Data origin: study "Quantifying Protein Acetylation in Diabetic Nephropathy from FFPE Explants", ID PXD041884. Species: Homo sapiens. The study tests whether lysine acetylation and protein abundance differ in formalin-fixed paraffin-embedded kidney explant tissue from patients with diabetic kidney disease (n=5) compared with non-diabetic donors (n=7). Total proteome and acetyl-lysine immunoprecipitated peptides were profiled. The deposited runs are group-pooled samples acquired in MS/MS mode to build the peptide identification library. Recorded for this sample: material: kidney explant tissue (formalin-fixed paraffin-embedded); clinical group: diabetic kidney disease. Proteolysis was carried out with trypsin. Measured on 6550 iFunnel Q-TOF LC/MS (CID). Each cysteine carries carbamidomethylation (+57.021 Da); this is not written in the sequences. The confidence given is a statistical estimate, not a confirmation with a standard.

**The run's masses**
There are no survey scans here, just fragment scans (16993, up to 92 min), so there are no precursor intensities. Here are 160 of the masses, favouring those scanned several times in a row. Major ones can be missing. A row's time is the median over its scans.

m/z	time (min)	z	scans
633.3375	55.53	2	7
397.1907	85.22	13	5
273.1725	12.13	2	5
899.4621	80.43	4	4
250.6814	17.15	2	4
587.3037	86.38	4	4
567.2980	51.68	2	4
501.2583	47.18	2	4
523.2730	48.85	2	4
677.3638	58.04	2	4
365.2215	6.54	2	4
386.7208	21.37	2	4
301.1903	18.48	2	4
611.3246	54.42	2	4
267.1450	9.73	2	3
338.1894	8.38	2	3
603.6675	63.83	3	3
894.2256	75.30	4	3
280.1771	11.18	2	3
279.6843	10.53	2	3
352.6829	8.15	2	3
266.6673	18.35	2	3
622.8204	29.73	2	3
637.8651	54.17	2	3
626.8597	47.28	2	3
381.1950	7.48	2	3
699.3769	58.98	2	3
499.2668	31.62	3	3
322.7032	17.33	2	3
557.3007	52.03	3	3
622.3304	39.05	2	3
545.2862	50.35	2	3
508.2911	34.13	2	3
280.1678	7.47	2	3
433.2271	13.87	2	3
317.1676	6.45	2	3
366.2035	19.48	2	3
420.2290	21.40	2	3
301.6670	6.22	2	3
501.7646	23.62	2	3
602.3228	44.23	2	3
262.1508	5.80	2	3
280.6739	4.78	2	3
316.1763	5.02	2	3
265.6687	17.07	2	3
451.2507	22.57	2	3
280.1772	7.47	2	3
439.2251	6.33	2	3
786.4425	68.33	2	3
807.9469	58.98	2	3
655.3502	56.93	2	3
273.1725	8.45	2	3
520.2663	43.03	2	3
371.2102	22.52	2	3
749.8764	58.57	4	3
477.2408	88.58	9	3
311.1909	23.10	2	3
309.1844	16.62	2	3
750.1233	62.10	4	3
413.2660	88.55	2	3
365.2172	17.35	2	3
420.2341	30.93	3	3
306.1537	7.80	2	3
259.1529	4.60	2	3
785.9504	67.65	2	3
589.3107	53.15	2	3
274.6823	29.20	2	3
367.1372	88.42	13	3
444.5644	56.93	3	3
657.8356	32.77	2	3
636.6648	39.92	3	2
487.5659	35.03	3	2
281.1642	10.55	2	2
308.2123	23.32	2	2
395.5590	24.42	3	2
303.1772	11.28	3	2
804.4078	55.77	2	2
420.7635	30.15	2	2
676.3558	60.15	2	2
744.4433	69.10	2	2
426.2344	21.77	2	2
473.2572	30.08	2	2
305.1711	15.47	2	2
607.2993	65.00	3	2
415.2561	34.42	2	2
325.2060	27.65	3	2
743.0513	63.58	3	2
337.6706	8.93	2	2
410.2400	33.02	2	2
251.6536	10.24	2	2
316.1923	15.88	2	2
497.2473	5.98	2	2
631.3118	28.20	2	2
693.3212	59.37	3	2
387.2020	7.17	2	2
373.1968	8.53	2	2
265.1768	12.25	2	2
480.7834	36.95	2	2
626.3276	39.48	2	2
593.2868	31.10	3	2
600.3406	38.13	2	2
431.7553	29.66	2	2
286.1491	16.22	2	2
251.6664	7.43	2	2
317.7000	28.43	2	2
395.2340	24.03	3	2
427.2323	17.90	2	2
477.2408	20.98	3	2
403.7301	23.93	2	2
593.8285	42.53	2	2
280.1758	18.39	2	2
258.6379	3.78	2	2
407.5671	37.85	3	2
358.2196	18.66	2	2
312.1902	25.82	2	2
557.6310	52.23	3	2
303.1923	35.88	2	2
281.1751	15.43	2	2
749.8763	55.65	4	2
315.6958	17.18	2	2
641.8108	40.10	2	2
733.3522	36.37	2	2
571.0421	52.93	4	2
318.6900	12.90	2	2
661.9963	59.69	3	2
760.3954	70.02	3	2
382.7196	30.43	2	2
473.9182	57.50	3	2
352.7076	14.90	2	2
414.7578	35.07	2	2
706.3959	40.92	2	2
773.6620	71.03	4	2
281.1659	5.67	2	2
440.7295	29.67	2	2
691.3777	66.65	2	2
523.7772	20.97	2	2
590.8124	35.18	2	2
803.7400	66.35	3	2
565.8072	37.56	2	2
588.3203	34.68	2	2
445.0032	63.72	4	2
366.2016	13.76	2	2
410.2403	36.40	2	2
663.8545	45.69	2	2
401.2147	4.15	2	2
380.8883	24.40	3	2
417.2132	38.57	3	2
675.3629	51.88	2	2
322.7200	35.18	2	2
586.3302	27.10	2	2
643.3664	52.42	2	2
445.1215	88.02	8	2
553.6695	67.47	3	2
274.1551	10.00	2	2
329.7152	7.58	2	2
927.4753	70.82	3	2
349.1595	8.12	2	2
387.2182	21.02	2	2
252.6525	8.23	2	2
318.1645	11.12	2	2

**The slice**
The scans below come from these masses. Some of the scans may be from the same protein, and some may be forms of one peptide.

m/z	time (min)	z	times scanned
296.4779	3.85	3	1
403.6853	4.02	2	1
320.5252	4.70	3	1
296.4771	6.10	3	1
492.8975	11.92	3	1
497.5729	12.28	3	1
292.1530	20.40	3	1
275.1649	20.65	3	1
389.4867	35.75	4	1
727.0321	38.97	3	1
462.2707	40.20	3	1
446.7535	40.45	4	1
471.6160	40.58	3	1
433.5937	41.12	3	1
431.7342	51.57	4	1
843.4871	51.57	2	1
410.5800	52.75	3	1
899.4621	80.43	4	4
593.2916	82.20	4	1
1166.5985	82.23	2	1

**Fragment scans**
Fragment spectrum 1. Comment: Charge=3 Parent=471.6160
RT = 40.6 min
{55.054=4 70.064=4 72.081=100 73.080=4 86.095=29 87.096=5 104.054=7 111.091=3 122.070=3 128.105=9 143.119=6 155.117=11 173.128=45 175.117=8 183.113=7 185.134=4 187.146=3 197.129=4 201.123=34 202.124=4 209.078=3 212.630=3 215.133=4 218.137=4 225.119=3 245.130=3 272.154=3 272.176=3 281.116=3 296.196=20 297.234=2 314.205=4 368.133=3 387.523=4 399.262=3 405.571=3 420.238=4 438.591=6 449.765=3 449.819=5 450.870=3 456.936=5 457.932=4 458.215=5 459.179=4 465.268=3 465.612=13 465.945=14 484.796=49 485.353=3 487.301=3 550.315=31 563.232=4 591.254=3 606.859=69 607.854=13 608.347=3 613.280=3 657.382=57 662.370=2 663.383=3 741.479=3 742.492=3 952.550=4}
Possible sequences: none found

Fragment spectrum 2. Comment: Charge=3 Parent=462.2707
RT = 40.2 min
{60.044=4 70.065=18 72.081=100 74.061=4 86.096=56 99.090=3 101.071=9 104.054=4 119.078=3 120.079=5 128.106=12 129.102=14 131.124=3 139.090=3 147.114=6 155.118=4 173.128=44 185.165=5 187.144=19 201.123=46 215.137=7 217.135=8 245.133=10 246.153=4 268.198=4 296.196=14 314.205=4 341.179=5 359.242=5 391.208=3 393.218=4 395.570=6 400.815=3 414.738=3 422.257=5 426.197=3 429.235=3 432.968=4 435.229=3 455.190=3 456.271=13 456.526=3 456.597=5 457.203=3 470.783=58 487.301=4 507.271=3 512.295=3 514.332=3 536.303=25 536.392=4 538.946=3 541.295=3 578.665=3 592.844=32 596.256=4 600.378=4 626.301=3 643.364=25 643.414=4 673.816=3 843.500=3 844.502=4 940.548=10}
Possible sequences:
* VTIMPKDIQLAR (confident, 99%)
Peak identities: 72.081: immonium V | 470.783: y8++ | 86.096: immonium L/I | 201.123: b2 | 173.128: a2 | 592.844: y10++ | 536.303: y9++ | 643.364: y11++ | 187.144: internal TI-CO | 70.065: immonium P | 296.196: b3-H2O | 456.271: p-H2O+++ | 245.133: internal IM | 940.548: y8 | 101.071: immonium Q | 217.135: internal IM-CO | 215.137: internal TI | 456.597: p-NH3+++ | 359.242: y3 | 422.257: y7++ | 341.179: internal PKD | 74.061: immonium T | 487.301: y4 | 246.153: y2 | 104.054: immonium M | 393.218: b7++ | 600.378: y5 | 314.205: b3 | 843.500: y7

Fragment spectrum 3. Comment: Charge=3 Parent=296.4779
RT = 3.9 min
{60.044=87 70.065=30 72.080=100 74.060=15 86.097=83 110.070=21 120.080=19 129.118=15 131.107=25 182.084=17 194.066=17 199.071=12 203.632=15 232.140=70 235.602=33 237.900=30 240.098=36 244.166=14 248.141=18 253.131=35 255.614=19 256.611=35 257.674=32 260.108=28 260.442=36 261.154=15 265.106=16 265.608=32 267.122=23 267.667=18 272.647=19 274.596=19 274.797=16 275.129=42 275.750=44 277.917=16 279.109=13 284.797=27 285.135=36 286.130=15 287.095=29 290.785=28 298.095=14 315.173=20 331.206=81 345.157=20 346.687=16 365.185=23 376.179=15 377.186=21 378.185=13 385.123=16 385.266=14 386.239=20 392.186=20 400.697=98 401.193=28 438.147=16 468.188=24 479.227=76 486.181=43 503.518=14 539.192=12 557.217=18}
Possible sequences:
* SCHTAVGR (leaning, 75%)
Peak identities: 72.080: immonium V | 400.697: y7++ | 60.044: a1 | 331.206: y3 | 232.140: y2 | 486.181: b4 | 110.070: immonium H | 392.186: y7-NH3++ | 557.217: b5 | 385.123: b3 | 74.060: immonium T | 279.109: b5++

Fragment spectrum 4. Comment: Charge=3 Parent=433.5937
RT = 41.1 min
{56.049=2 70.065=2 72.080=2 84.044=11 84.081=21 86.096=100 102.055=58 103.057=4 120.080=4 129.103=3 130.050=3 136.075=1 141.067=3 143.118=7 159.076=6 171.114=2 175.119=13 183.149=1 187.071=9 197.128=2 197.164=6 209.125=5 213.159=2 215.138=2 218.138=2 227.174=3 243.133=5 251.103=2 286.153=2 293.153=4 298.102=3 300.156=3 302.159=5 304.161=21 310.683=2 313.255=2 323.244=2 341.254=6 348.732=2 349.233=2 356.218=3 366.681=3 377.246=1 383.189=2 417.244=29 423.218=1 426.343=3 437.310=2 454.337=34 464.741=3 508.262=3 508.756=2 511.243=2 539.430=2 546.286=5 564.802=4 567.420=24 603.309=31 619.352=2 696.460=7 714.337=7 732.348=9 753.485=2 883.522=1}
Possible sequences:
* KLVILEGELER (confident, 99%)
Peak identities: 86.096: immonium L/I | 102.055: immonium E | 454.337: b4 | 603.309: y5 | 417.244: y3 | 567.420: b5 | 84.081: immonium K-NH3 | 304.161: y2 | 175.119: y1 | 84.044: immonium E-H2O | 187.071: internal EG | 732.348: y6 | 714.337: y6-H2O | 696.460: b6 | 159.076: internal EG-CO | 341.254: b3 | 243.133: internal LE | 209.125: y3++ | 546.286: y4 | 302.159: y5++ | 293.153: y5-H2O++ | 103.057: immonium E 13C | 227.174: internal IL | 426.343: a4 | 356.218: internal ILE | 366.681: y6++ | 300.156: internal LEG | 753.485: b7 | 286.153: y2-H2O | 213.159: internal LV | 215.138: internal LE-CO | 437.310: b4-NH3 | 348.732: b6++ | 72.080: immonium V | 539.430: a5 | 323.244: b3-H2O | 313.255: a3 | 423.218: y7++ | 377.246: b7++

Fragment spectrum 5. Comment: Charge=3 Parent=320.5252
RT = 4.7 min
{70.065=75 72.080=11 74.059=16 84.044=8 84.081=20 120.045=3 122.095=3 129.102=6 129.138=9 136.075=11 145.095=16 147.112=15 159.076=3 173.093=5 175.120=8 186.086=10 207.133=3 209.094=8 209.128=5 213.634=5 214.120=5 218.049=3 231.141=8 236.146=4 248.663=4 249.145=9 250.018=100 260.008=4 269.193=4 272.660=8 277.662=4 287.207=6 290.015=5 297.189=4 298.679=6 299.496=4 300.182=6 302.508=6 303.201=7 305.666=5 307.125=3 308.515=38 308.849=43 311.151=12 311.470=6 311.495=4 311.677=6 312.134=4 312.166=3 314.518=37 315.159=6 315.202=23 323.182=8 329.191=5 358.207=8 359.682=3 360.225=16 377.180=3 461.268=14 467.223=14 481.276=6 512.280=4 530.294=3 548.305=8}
Possible sequences:
* K(me2)SAPSTGGVK (fairly confident, 85%)
Peak identities: 70.065: immonium P | 314.518: p-H2O+++ | 315.202: b3 | 84.081: immonium K-NH3 | 74.059: y1++ | 360.225: y4 | 147.112: y1 | 461.268: y5 | 72.080: immonium V | 129.138: a1 | 231.141: y5++ | 548.305: y6 | 323.182: y7++ | 303.201: y3 | 287.207: a3 | 481.276: b5-H2O | 129.102: y1-H2O | 214.120: internal GGV | 297.189: b3-H2O | 530.294: y6-H2O

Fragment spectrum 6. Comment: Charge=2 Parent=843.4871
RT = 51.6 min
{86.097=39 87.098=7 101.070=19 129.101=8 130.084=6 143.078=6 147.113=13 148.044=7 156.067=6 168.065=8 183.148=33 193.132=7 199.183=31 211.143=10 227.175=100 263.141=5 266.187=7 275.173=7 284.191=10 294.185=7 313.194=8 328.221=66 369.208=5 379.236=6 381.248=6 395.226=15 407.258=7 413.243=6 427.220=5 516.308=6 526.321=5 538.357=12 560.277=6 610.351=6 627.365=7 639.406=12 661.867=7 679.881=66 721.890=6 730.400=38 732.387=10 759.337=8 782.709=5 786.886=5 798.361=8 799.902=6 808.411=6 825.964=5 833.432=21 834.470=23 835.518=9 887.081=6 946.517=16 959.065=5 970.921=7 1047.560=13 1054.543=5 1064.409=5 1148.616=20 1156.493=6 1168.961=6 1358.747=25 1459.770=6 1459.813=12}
Possible sequences:
* LLTPITTLTSEQIQK (confident, 99%)
Peak identities: 227.175: b2 | 679.881: y12++ | 328.221: b3 | 86.097: immonium L/I | 730.400: y13++ | 183.148: internal PI-CO | 199.183: a2 | 1358.747: y12 | 834.470: p-H2O++ | 833.432: y7 | 1148.616: y10 | 101.070: immonium Q | 946.517: y8 | 1047.560: y9 | 147.113: y1 | 639.406: b6 | 1459.813: y13 | 538.357: b5 | 211.143: internal PI | 732.387: y6 | 835.518: b8-H2O | 129.101: y1-H2O | 627.365: internal PITTLT | 87.098: immonium L/I 13C | 407.258: b4-H2O | 275.173: y2 | 516.308: y4 | 130.084: y1-NH3 | 721.890: y13-NH3++ | 526.321: internal PITTL

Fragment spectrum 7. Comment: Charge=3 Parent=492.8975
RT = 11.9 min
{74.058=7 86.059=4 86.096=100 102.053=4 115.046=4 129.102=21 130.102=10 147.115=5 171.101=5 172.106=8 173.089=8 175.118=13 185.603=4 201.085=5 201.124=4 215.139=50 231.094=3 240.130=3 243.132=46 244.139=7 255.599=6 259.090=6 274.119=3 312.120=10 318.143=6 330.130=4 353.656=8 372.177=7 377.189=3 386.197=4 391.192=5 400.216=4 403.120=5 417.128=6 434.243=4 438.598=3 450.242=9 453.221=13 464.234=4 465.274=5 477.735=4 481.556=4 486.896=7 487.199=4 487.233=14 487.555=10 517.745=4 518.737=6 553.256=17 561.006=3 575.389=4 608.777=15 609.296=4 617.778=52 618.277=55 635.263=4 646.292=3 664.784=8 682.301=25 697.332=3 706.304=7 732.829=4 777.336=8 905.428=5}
Possible sequences:
* LEEAEKAADESER (confident, 99%)
Peak identities: 86.096: immonium L/I | 618.277: y11++ 13C | 617.778: y11++ | 215.139: a2 | 243.132: b2 | 682.301: y12++ | 553.256: y10++ | 608.777: y11-H2O++ | 175.118: y1 | 453.221: y8++ | 312.120: internal EEA-H2O | 777.336: y7 | 353.656: y6++ | 486.896: p-H2O+++ | 706.304: y6 | 372.177: b3 | 259.090: internal EE | 201.085: internal EA | 905.428: y8 | 391.192: y3 | 400.216: internal AEKA | 635.263: y5 | 517.745: y9++ | 330.130: internal EEA | 386.197: b7++ | 377.189: b7-H2O++

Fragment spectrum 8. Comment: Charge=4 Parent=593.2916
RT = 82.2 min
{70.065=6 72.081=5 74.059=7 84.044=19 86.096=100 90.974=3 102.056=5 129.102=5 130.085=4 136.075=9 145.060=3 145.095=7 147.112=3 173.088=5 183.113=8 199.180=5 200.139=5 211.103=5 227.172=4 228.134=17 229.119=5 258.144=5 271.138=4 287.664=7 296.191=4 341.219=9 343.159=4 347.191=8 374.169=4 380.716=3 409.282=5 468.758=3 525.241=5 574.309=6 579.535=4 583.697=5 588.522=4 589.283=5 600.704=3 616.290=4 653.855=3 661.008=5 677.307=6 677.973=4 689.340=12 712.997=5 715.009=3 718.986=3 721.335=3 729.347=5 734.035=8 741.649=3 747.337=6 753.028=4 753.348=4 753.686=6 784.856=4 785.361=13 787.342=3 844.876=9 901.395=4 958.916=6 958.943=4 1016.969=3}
Possible sequences:
* LNLLDLDYELAEQLDNIAEK with a calcium ion in place of two protons (+37.947 Da); the site is not settled (fairly confident, 90%)
Peak identities: 86.096: immonium L/I | 84.044: immonium E-H2O | 228.134: b2 | 689.340: y6 | 136.075: immonium Y | 341.219: b3 | 844.876: y14++ | 347.191: y3 | 74.059: y1++ | 287.664: y5++ | 958.916: y16++ | 574.309: y5 | 199.180: internal LL-CO | 258.144: y2-H2O | 200.139: a2 | 129.102: y1-H2O | 211.103: b2-NH3 | 343.159: internal LDN | 130.085: y1-NH3 | 227.172: internal LL | 901.395: y15++ | 147.112: y1 | 787.342: y13++

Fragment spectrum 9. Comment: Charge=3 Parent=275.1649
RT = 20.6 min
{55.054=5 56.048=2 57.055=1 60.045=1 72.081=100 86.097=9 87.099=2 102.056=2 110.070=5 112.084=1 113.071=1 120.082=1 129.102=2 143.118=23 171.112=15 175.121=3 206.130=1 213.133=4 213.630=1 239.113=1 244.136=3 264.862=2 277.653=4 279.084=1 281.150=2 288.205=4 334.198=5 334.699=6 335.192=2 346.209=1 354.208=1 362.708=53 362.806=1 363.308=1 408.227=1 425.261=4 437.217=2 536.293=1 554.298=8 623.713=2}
Possible sequences:
* VGLEHLR (confident, 99%)
Peak identities: 72.081: immonium V | 362.708: y6++ | 143.118: internal GL-CO | 171.112: internal GL | 86.097: immonium L/I | 554.298: y4 | 334.198: y5++ | 110.070: immonium H | 425.261: y3 | 277.653: y4++ | 288.205: y2 | 213.133: y3++ | 175.121: y1 | 129.102: a2 | 437.217: internal GLEH | 87.099: immonium L/I 13C | 536.293: b5

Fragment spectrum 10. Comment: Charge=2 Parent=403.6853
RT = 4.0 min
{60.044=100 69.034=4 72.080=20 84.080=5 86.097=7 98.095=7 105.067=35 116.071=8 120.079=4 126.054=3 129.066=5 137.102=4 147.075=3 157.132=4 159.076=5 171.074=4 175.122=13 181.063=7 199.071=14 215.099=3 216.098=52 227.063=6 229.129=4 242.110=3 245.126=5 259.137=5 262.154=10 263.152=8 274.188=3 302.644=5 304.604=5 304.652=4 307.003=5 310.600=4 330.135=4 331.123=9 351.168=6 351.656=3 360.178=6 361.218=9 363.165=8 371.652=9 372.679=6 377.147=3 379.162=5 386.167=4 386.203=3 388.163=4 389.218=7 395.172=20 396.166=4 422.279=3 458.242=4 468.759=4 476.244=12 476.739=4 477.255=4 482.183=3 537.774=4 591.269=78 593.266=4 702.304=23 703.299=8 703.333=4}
Possible sequences:
* SQDDVSR (confident, 99%)
Peak identities: 60.044: a1 | 591.269: y5 | 216.098: b2 | 702.304: y6-NH3 | 395.172: p-NH3++ | 72.080: immonium V | 199.071: b2-NH3 | 175.122: y1 | 476.244: y4 | 262.154: y2 | 361.218: y3 | 331.123: b3 | 351.168: y6-H2O++ | 245.126: y2-NH3 | 458.242: y4-H2O | 351.656: y6-NH3++

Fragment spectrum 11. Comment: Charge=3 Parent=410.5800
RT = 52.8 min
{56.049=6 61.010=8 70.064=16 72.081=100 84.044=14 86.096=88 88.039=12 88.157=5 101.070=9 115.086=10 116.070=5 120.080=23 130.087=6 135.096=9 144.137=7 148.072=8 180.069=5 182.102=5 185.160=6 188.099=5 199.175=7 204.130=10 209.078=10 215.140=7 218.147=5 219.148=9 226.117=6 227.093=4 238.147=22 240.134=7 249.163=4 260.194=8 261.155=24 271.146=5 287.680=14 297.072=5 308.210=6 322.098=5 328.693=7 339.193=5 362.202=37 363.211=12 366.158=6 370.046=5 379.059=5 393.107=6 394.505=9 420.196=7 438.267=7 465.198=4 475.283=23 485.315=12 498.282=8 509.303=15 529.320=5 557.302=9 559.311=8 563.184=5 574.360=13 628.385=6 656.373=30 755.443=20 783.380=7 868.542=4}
Possible sequences:
* VPQIAFVITGGK (confident, 99%)
Peak identities: 72.081: immonium V | 86.096: immonium L/I | 362.202: y4 | 656.373: b6 | 261.155: y3 | 120.080: immonium F | 475.283: y5 | 238.147: y5++ | 755.443: b7 | 70.064: immonium P | 509.303: b5 | 287.680: y6++ | 84.044: immonium Q-NH3 | 574.360: y6 | 101.070: immonium Q | 215.140: internal IT | 438.267: b4 | 226.117: internal PQ | 130.087: y1-NH3 | 868.542: b8

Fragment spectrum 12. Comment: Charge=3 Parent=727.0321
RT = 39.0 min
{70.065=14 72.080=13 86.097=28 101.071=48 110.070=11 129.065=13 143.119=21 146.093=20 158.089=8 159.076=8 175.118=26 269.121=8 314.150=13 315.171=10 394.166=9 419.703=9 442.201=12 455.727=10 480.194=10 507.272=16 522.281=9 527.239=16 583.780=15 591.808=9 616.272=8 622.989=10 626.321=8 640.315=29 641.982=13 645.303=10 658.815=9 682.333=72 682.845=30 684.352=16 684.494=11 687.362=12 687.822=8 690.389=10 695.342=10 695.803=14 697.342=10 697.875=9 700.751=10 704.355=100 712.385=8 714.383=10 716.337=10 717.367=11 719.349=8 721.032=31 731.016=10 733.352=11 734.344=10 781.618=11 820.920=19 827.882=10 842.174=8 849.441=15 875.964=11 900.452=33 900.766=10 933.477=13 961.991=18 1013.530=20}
Possible sequences: unassigned

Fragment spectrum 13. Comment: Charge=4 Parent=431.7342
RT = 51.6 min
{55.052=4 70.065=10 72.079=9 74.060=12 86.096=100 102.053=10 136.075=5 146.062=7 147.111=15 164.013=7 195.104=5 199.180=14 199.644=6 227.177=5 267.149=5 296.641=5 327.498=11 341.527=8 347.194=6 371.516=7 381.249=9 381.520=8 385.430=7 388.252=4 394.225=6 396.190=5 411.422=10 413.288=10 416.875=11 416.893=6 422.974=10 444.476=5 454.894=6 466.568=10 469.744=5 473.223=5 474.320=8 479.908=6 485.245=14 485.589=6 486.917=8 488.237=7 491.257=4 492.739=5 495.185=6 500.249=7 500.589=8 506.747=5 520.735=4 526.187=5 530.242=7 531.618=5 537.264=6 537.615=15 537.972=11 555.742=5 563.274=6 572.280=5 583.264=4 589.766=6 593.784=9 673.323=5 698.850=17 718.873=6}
Possible sequences: no reliable match

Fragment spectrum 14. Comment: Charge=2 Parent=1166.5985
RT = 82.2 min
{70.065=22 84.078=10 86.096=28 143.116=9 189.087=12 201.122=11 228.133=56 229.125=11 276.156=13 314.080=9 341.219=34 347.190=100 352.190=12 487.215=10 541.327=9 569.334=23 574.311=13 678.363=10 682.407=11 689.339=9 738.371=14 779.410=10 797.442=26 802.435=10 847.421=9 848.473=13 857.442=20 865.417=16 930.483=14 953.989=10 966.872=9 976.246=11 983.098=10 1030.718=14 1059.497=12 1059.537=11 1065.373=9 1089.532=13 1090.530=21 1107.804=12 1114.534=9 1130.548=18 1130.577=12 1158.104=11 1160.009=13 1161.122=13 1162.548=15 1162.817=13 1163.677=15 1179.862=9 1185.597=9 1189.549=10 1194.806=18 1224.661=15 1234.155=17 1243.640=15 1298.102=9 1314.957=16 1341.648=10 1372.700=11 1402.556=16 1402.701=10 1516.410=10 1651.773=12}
Relative to scan 8, this peptide measures about 37.95 Da lighter. Shared peaks include that scan's b2, b3, y3, y5 and y6.
Possible sequences:
* LNLLDLDYELAEQLDNIAEK (confident, 99%)
Peak identities: 347.190: y3 | 228.133: b2 | 341.219: b3 | 86.096: immonium L/I | 797.442: b7 | 569.334: b5 | 1243.640: y11 | 930.483: y8 | 276.156: y2 | 574.311: y5 | 1089.532: b9 | 1130.577: y10 | 1372.700: y12 | 1059.537: y9 | 1158.104: p-NH3++ | 682.407: b6 | 802.435: y7 | 1402.701: b12 | 779.410: b7-H2O | 689.339: y6 | 1185.597: b10-NH3

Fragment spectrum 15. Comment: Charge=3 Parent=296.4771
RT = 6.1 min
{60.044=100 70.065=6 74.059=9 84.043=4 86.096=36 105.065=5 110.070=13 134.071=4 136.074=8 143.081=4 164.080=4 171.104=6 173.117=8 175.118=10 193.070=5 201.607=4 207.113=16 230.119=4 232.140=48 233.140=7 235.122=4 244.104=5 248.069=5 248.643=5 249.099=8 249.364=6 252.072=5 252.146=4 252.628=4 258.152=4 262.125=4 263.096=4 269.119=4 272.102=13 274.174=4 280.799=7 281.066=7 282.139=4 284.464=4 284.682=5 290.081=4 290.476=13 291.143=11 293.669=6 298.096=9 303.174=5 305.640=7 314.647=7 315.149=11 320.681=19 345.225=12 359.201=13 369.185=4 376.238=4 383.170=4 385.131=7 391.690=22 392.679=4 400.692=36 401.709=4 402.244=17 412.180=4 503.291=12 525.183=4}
Possible sequences:
* SCHTGLGR (confident, 98%)
Peak identities: 60.044: a1 | 232.140: y2 | 400.692: y7++ | 86.096: immonium L/I | 391.690: y7-H2O++ | 320.681: y6++ | 402.244: y4 | 272.102: b5++ | 290.476: p-H2O+++ | 110.070: immonium H | 503.291: y5 | 345.225: y3 | 175.118: y1 | 74.059: immonium T | 298.096: internal CH | 173.117: y3++ | 385.131: b3 | 248.069: b2 | 193.070: b3++ | 525.183: b5-H2O | 263.096: b5-H2O++ | 252.146: y5++

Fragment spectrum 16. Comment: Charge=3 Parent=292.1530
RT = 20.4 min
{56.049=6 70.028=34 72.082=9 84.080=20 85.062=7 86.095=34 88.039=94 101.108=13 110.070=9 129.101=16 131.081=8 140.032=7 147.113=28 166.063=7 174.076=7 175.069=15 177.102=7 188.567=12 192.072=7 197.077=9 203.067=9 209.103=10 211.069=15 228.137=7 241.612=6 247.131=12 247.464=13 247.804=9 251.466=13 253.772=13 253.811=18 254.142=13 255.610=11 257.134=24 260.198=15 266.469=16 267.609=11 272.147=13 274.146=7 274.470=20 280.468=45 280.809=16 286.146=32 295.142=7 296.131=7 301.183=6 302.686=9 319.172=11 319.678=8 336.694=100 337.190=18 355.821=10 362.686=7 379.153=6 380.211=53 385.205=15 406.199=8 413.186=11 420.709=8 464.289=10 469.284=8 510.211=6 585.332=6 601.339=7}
Possible sequences:
* DSAHGFLK (confident, 99%)
Peak identities: 336.694: y6++ | 88.039: a1 | 380.211: y7++ | 86.095: immonium L/I | 286.146: p-H2O+++ | 147.113: y1 | 84.080: immonium K-NH3 | 253.811: y7+++ | 175.069: a2 | 260.198: y2 | 101.108: immonium K | 464.289: y4 | 209.103: internal AH | 203.067: b2 | 110.070: immonium H | 197.077: b4-H2O++ | 601.339: y5

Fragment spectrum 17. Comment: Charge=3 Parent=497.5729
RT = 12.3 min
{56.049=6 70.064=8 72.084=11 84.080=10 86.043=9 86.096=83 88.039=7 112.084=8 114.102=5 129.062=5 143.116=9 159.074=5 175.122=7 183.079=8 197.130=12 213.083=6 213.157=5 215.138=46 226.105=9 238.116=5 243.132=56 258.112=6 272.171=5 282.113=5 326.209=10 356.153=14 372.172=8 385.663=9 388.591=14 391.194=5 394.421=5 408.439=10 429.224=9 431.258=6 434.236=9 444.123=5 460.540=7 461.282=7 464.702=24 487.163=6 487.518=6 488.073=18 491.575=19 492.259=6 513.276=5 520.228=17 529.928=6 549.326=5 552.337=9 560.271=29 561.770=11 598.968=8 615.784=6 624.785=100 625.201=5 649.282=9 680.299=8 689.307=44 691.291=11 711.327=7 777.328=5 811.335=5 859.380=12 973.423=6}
Against scan 7, this peptide measures about 14.03 Da heavier. The peaks in common include that scan's b2, b3, y1, y3 and y7. Moved by the same mass, divided by the ion's charge: that scan's y10++ to 560.271, y11++ to 624.785, y12++ to 689.307.
Possible sequences:
* LEEAEK(me)AADESER (leaning, 65%)
* LEEAE(me)KAADESER (doubtful, 15%)
* LEEAEKAAD(me)ESER (doubtful, 10%)
Localization is not certain.
Peak identities for the leading candidate: 624.785: y11++ | 86.096: immonium L/I | 243.132: b2 | 215.138: a2 | 689.307: y12++ | 560.271: y10++ | 491.575: p-H2O+++ | 520.228: y4 | 372.172: b3 | 680.299: y12-H2O++ | 175.122: y1 | 88.039: immonium D | 615.784: y11-H2O++ | 391.194: y3 | 777.328: y7

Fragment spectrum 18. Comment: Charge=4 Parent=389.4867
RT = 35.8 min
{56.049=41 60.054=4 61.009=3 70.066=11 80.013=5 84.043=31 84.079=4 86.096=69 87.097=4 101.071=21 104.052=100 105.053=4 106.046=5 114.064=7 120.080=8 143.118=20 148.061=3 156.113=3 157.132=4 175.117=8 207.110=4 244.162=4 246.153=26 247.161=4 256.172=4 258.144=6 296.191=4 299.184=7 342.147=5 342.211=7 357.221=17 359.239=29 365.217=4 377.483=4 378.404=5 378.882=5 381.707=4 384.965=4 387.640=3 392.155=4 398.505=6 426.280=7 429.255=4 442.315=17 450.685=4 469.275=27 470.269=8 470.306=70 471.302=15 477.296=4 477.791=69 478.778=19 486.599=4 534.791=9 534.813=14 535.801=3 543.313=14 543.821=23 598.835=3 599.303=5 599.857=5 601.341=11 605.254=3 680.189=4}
Possible sequences: no reliable match

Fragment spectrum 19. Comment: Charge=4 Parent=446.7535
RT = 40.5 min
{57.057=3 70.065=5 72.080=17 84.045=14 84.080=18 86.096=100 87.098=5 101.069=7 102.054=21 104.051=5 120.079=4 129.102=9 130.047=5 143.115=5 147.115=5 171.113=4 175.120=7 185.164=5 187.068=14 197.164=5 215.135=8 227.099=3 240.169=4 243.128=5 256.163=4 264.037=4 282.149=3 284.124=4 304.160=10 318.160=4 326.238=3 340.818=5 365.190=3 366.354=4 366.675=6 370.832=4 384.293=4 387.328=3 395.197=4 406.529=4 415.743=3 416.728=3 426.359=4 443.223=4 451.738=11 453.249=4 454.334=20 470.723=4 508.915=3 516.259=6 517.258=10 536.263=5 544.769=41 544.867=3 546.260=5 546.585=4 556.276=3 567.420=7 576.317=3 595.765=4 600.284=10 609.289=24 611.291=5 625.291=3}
Compared with scan 4, this peptide measures about 485.23 Da heavier. The peaks in common include that scan's b4, b5, y1 and y2. Moved by the same mass, divided by the ion's charge: scan 4's y3++ to 451.738 (y7++ here), y5++ to 544.769 (y9++ here), y6++ to 609.289 (y10++ here).
Possible sequences:
* KLVILEGELERAEER (confident, 99%)
Peak identities: 86.096: immonium L/I | 544.769: y9++ | 609.289: y10++ | 102.054: immonium E | 454.334: b4 | 84.080: immonium K-NH3 | 72.080: immonium V | 84.045: immonium E-H2O | 451.738: y7++ | 600.284: y10-H2O++ | 304.160: y2 | 567.420: b5 | 175.120: y1 | 516.259: y8++ | 87.098: immonium L/I 13C | 536.263: y9-NH3++ | 406.529: y10+++ | 443.223: y7-NH3++ | 395.197: y6++

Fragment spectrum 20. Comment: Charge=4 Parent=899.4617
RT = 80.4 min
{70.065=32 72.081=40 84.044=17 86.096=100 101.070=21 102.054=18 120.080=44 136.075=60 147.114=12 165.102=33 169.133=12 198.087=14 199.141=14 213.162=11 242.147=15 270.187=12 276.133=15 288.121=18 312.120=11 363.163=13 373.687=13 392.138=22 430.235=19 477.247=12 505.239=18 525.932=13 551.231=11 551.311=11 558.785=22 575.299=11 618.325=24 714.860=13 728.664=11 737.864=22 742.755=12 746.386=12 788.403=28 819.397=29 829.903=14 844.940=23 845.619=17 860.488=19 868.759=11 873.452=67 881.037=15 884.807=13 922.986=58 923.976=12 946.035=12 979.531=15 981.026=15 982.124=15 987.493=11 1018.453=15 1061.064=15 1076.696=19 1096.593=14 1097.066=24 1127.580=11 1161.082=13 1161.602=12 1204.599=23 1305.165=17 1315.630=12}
Possible sequences:
* FQSAAIGALQEASEAYLVGLFEDTN(deam)LCAIHAKR (leaning, 75%)
Peak identities: 86.096: immonium L/I | 873.452: y15++ | 136.075: immonium Y | 922.986: y16++ | 120.080: immonium F | 72.081: immonium V | 788.403: y13++ | 618.325: b6 | 1204.599: y21++ | 844.940: y14++ | 505.239: b5 | 288.121: internal EAS | 84.044: immonium E-H2O | 1061.064: y18++ | 276.133: b2 | 979.531: y17++ | 1096.593: y19++ | 1161.082: y20++ | 714.860: y12++ | 525.932: y13+++ | 363.163: b3 | 746.386: b8 | 477.247: a5 | 213.162: internal LV

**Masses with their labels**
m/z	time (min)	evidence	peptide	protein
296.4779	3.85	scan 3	SCHTAVGR (uncertain)	TF, if the peptide is right
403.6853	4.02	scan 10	SQDDVSR	COL6A3
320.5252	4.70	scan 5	K(me2)SAPSTGGVK	H3-3A
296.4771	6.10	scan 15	SCHTGLGR	TF
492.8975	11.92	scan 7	LEEAEKAADESER	TPM4 (or a close relative)
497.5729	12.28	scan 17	LEEAEK(me)AADESER (site uncertain)	TPM4 (or a close relative)
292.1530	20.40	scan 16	DSAHGFLK	TF
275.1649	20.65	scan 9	VGLEHLR	COL6A3
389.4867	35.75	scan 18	unknown	-
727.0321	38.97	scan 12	unknown	-
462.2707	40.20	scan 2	VTIMPKDIQLAR	H3-3A (or a close relative)
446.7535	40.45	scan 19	KLVILEGELERAEER	TPM4
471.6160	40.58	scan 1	unknown	-
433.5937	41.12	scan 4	KLVILEGELER	TPM4 (or a close relative)
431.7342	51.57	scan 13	unknown	-
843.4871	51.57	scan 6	LLTPITTLTSEQIQK	COL6A3
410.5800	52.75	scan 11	VPQIAFVITGGK	COL6A3
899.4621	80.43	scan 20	FQSAAIGALQEASEAYLVGLFEDTN(deam)LCAIHAKR (uncertain)	H3-3A, if the peptide is right
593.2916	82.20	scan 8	LNLLDLDYELAEQLDNIAEK with a calcium ion in place of two protons (+37.947 Da); the site is not settled	COL6A3
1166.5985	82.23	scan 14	LNLLDLDYELAEQLDNIAEK	COL6A3

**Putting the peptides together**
- Scans 2 and 5: 2 peptides of Histone H3.3 (H3-3A, P84243). These scans cover residues 28-37 and 118-129 of its 136 residues. 1 of the peptides could also come from a close relative. Scan 20 may belong here too.
- Scans 4, 7, 17 and 19: 3 peptides of Tropomyosin alpha-4 chain (TPM4, P67936). These scans cover residues 77-89 and 132-146 of its 248 residues. 2 of the peptides could also come from a close relative.
- Scans 6, 8, 9, 10, 11 and 14: 5 peptides of Collagen alpha-3(VI) chain (COL6A3, P12111). These scans cover residues 1404-1418, 1552-1558, 1721-1727, 1743-1754 and 2008-2027 of its 3177 residues.
- Scans 15 and 16: 2 peptides of Serotransferrin (TF, P02787). These scans cover residues 136-143 and 316-323 of its 698 residues. Scan 3 may belong here too.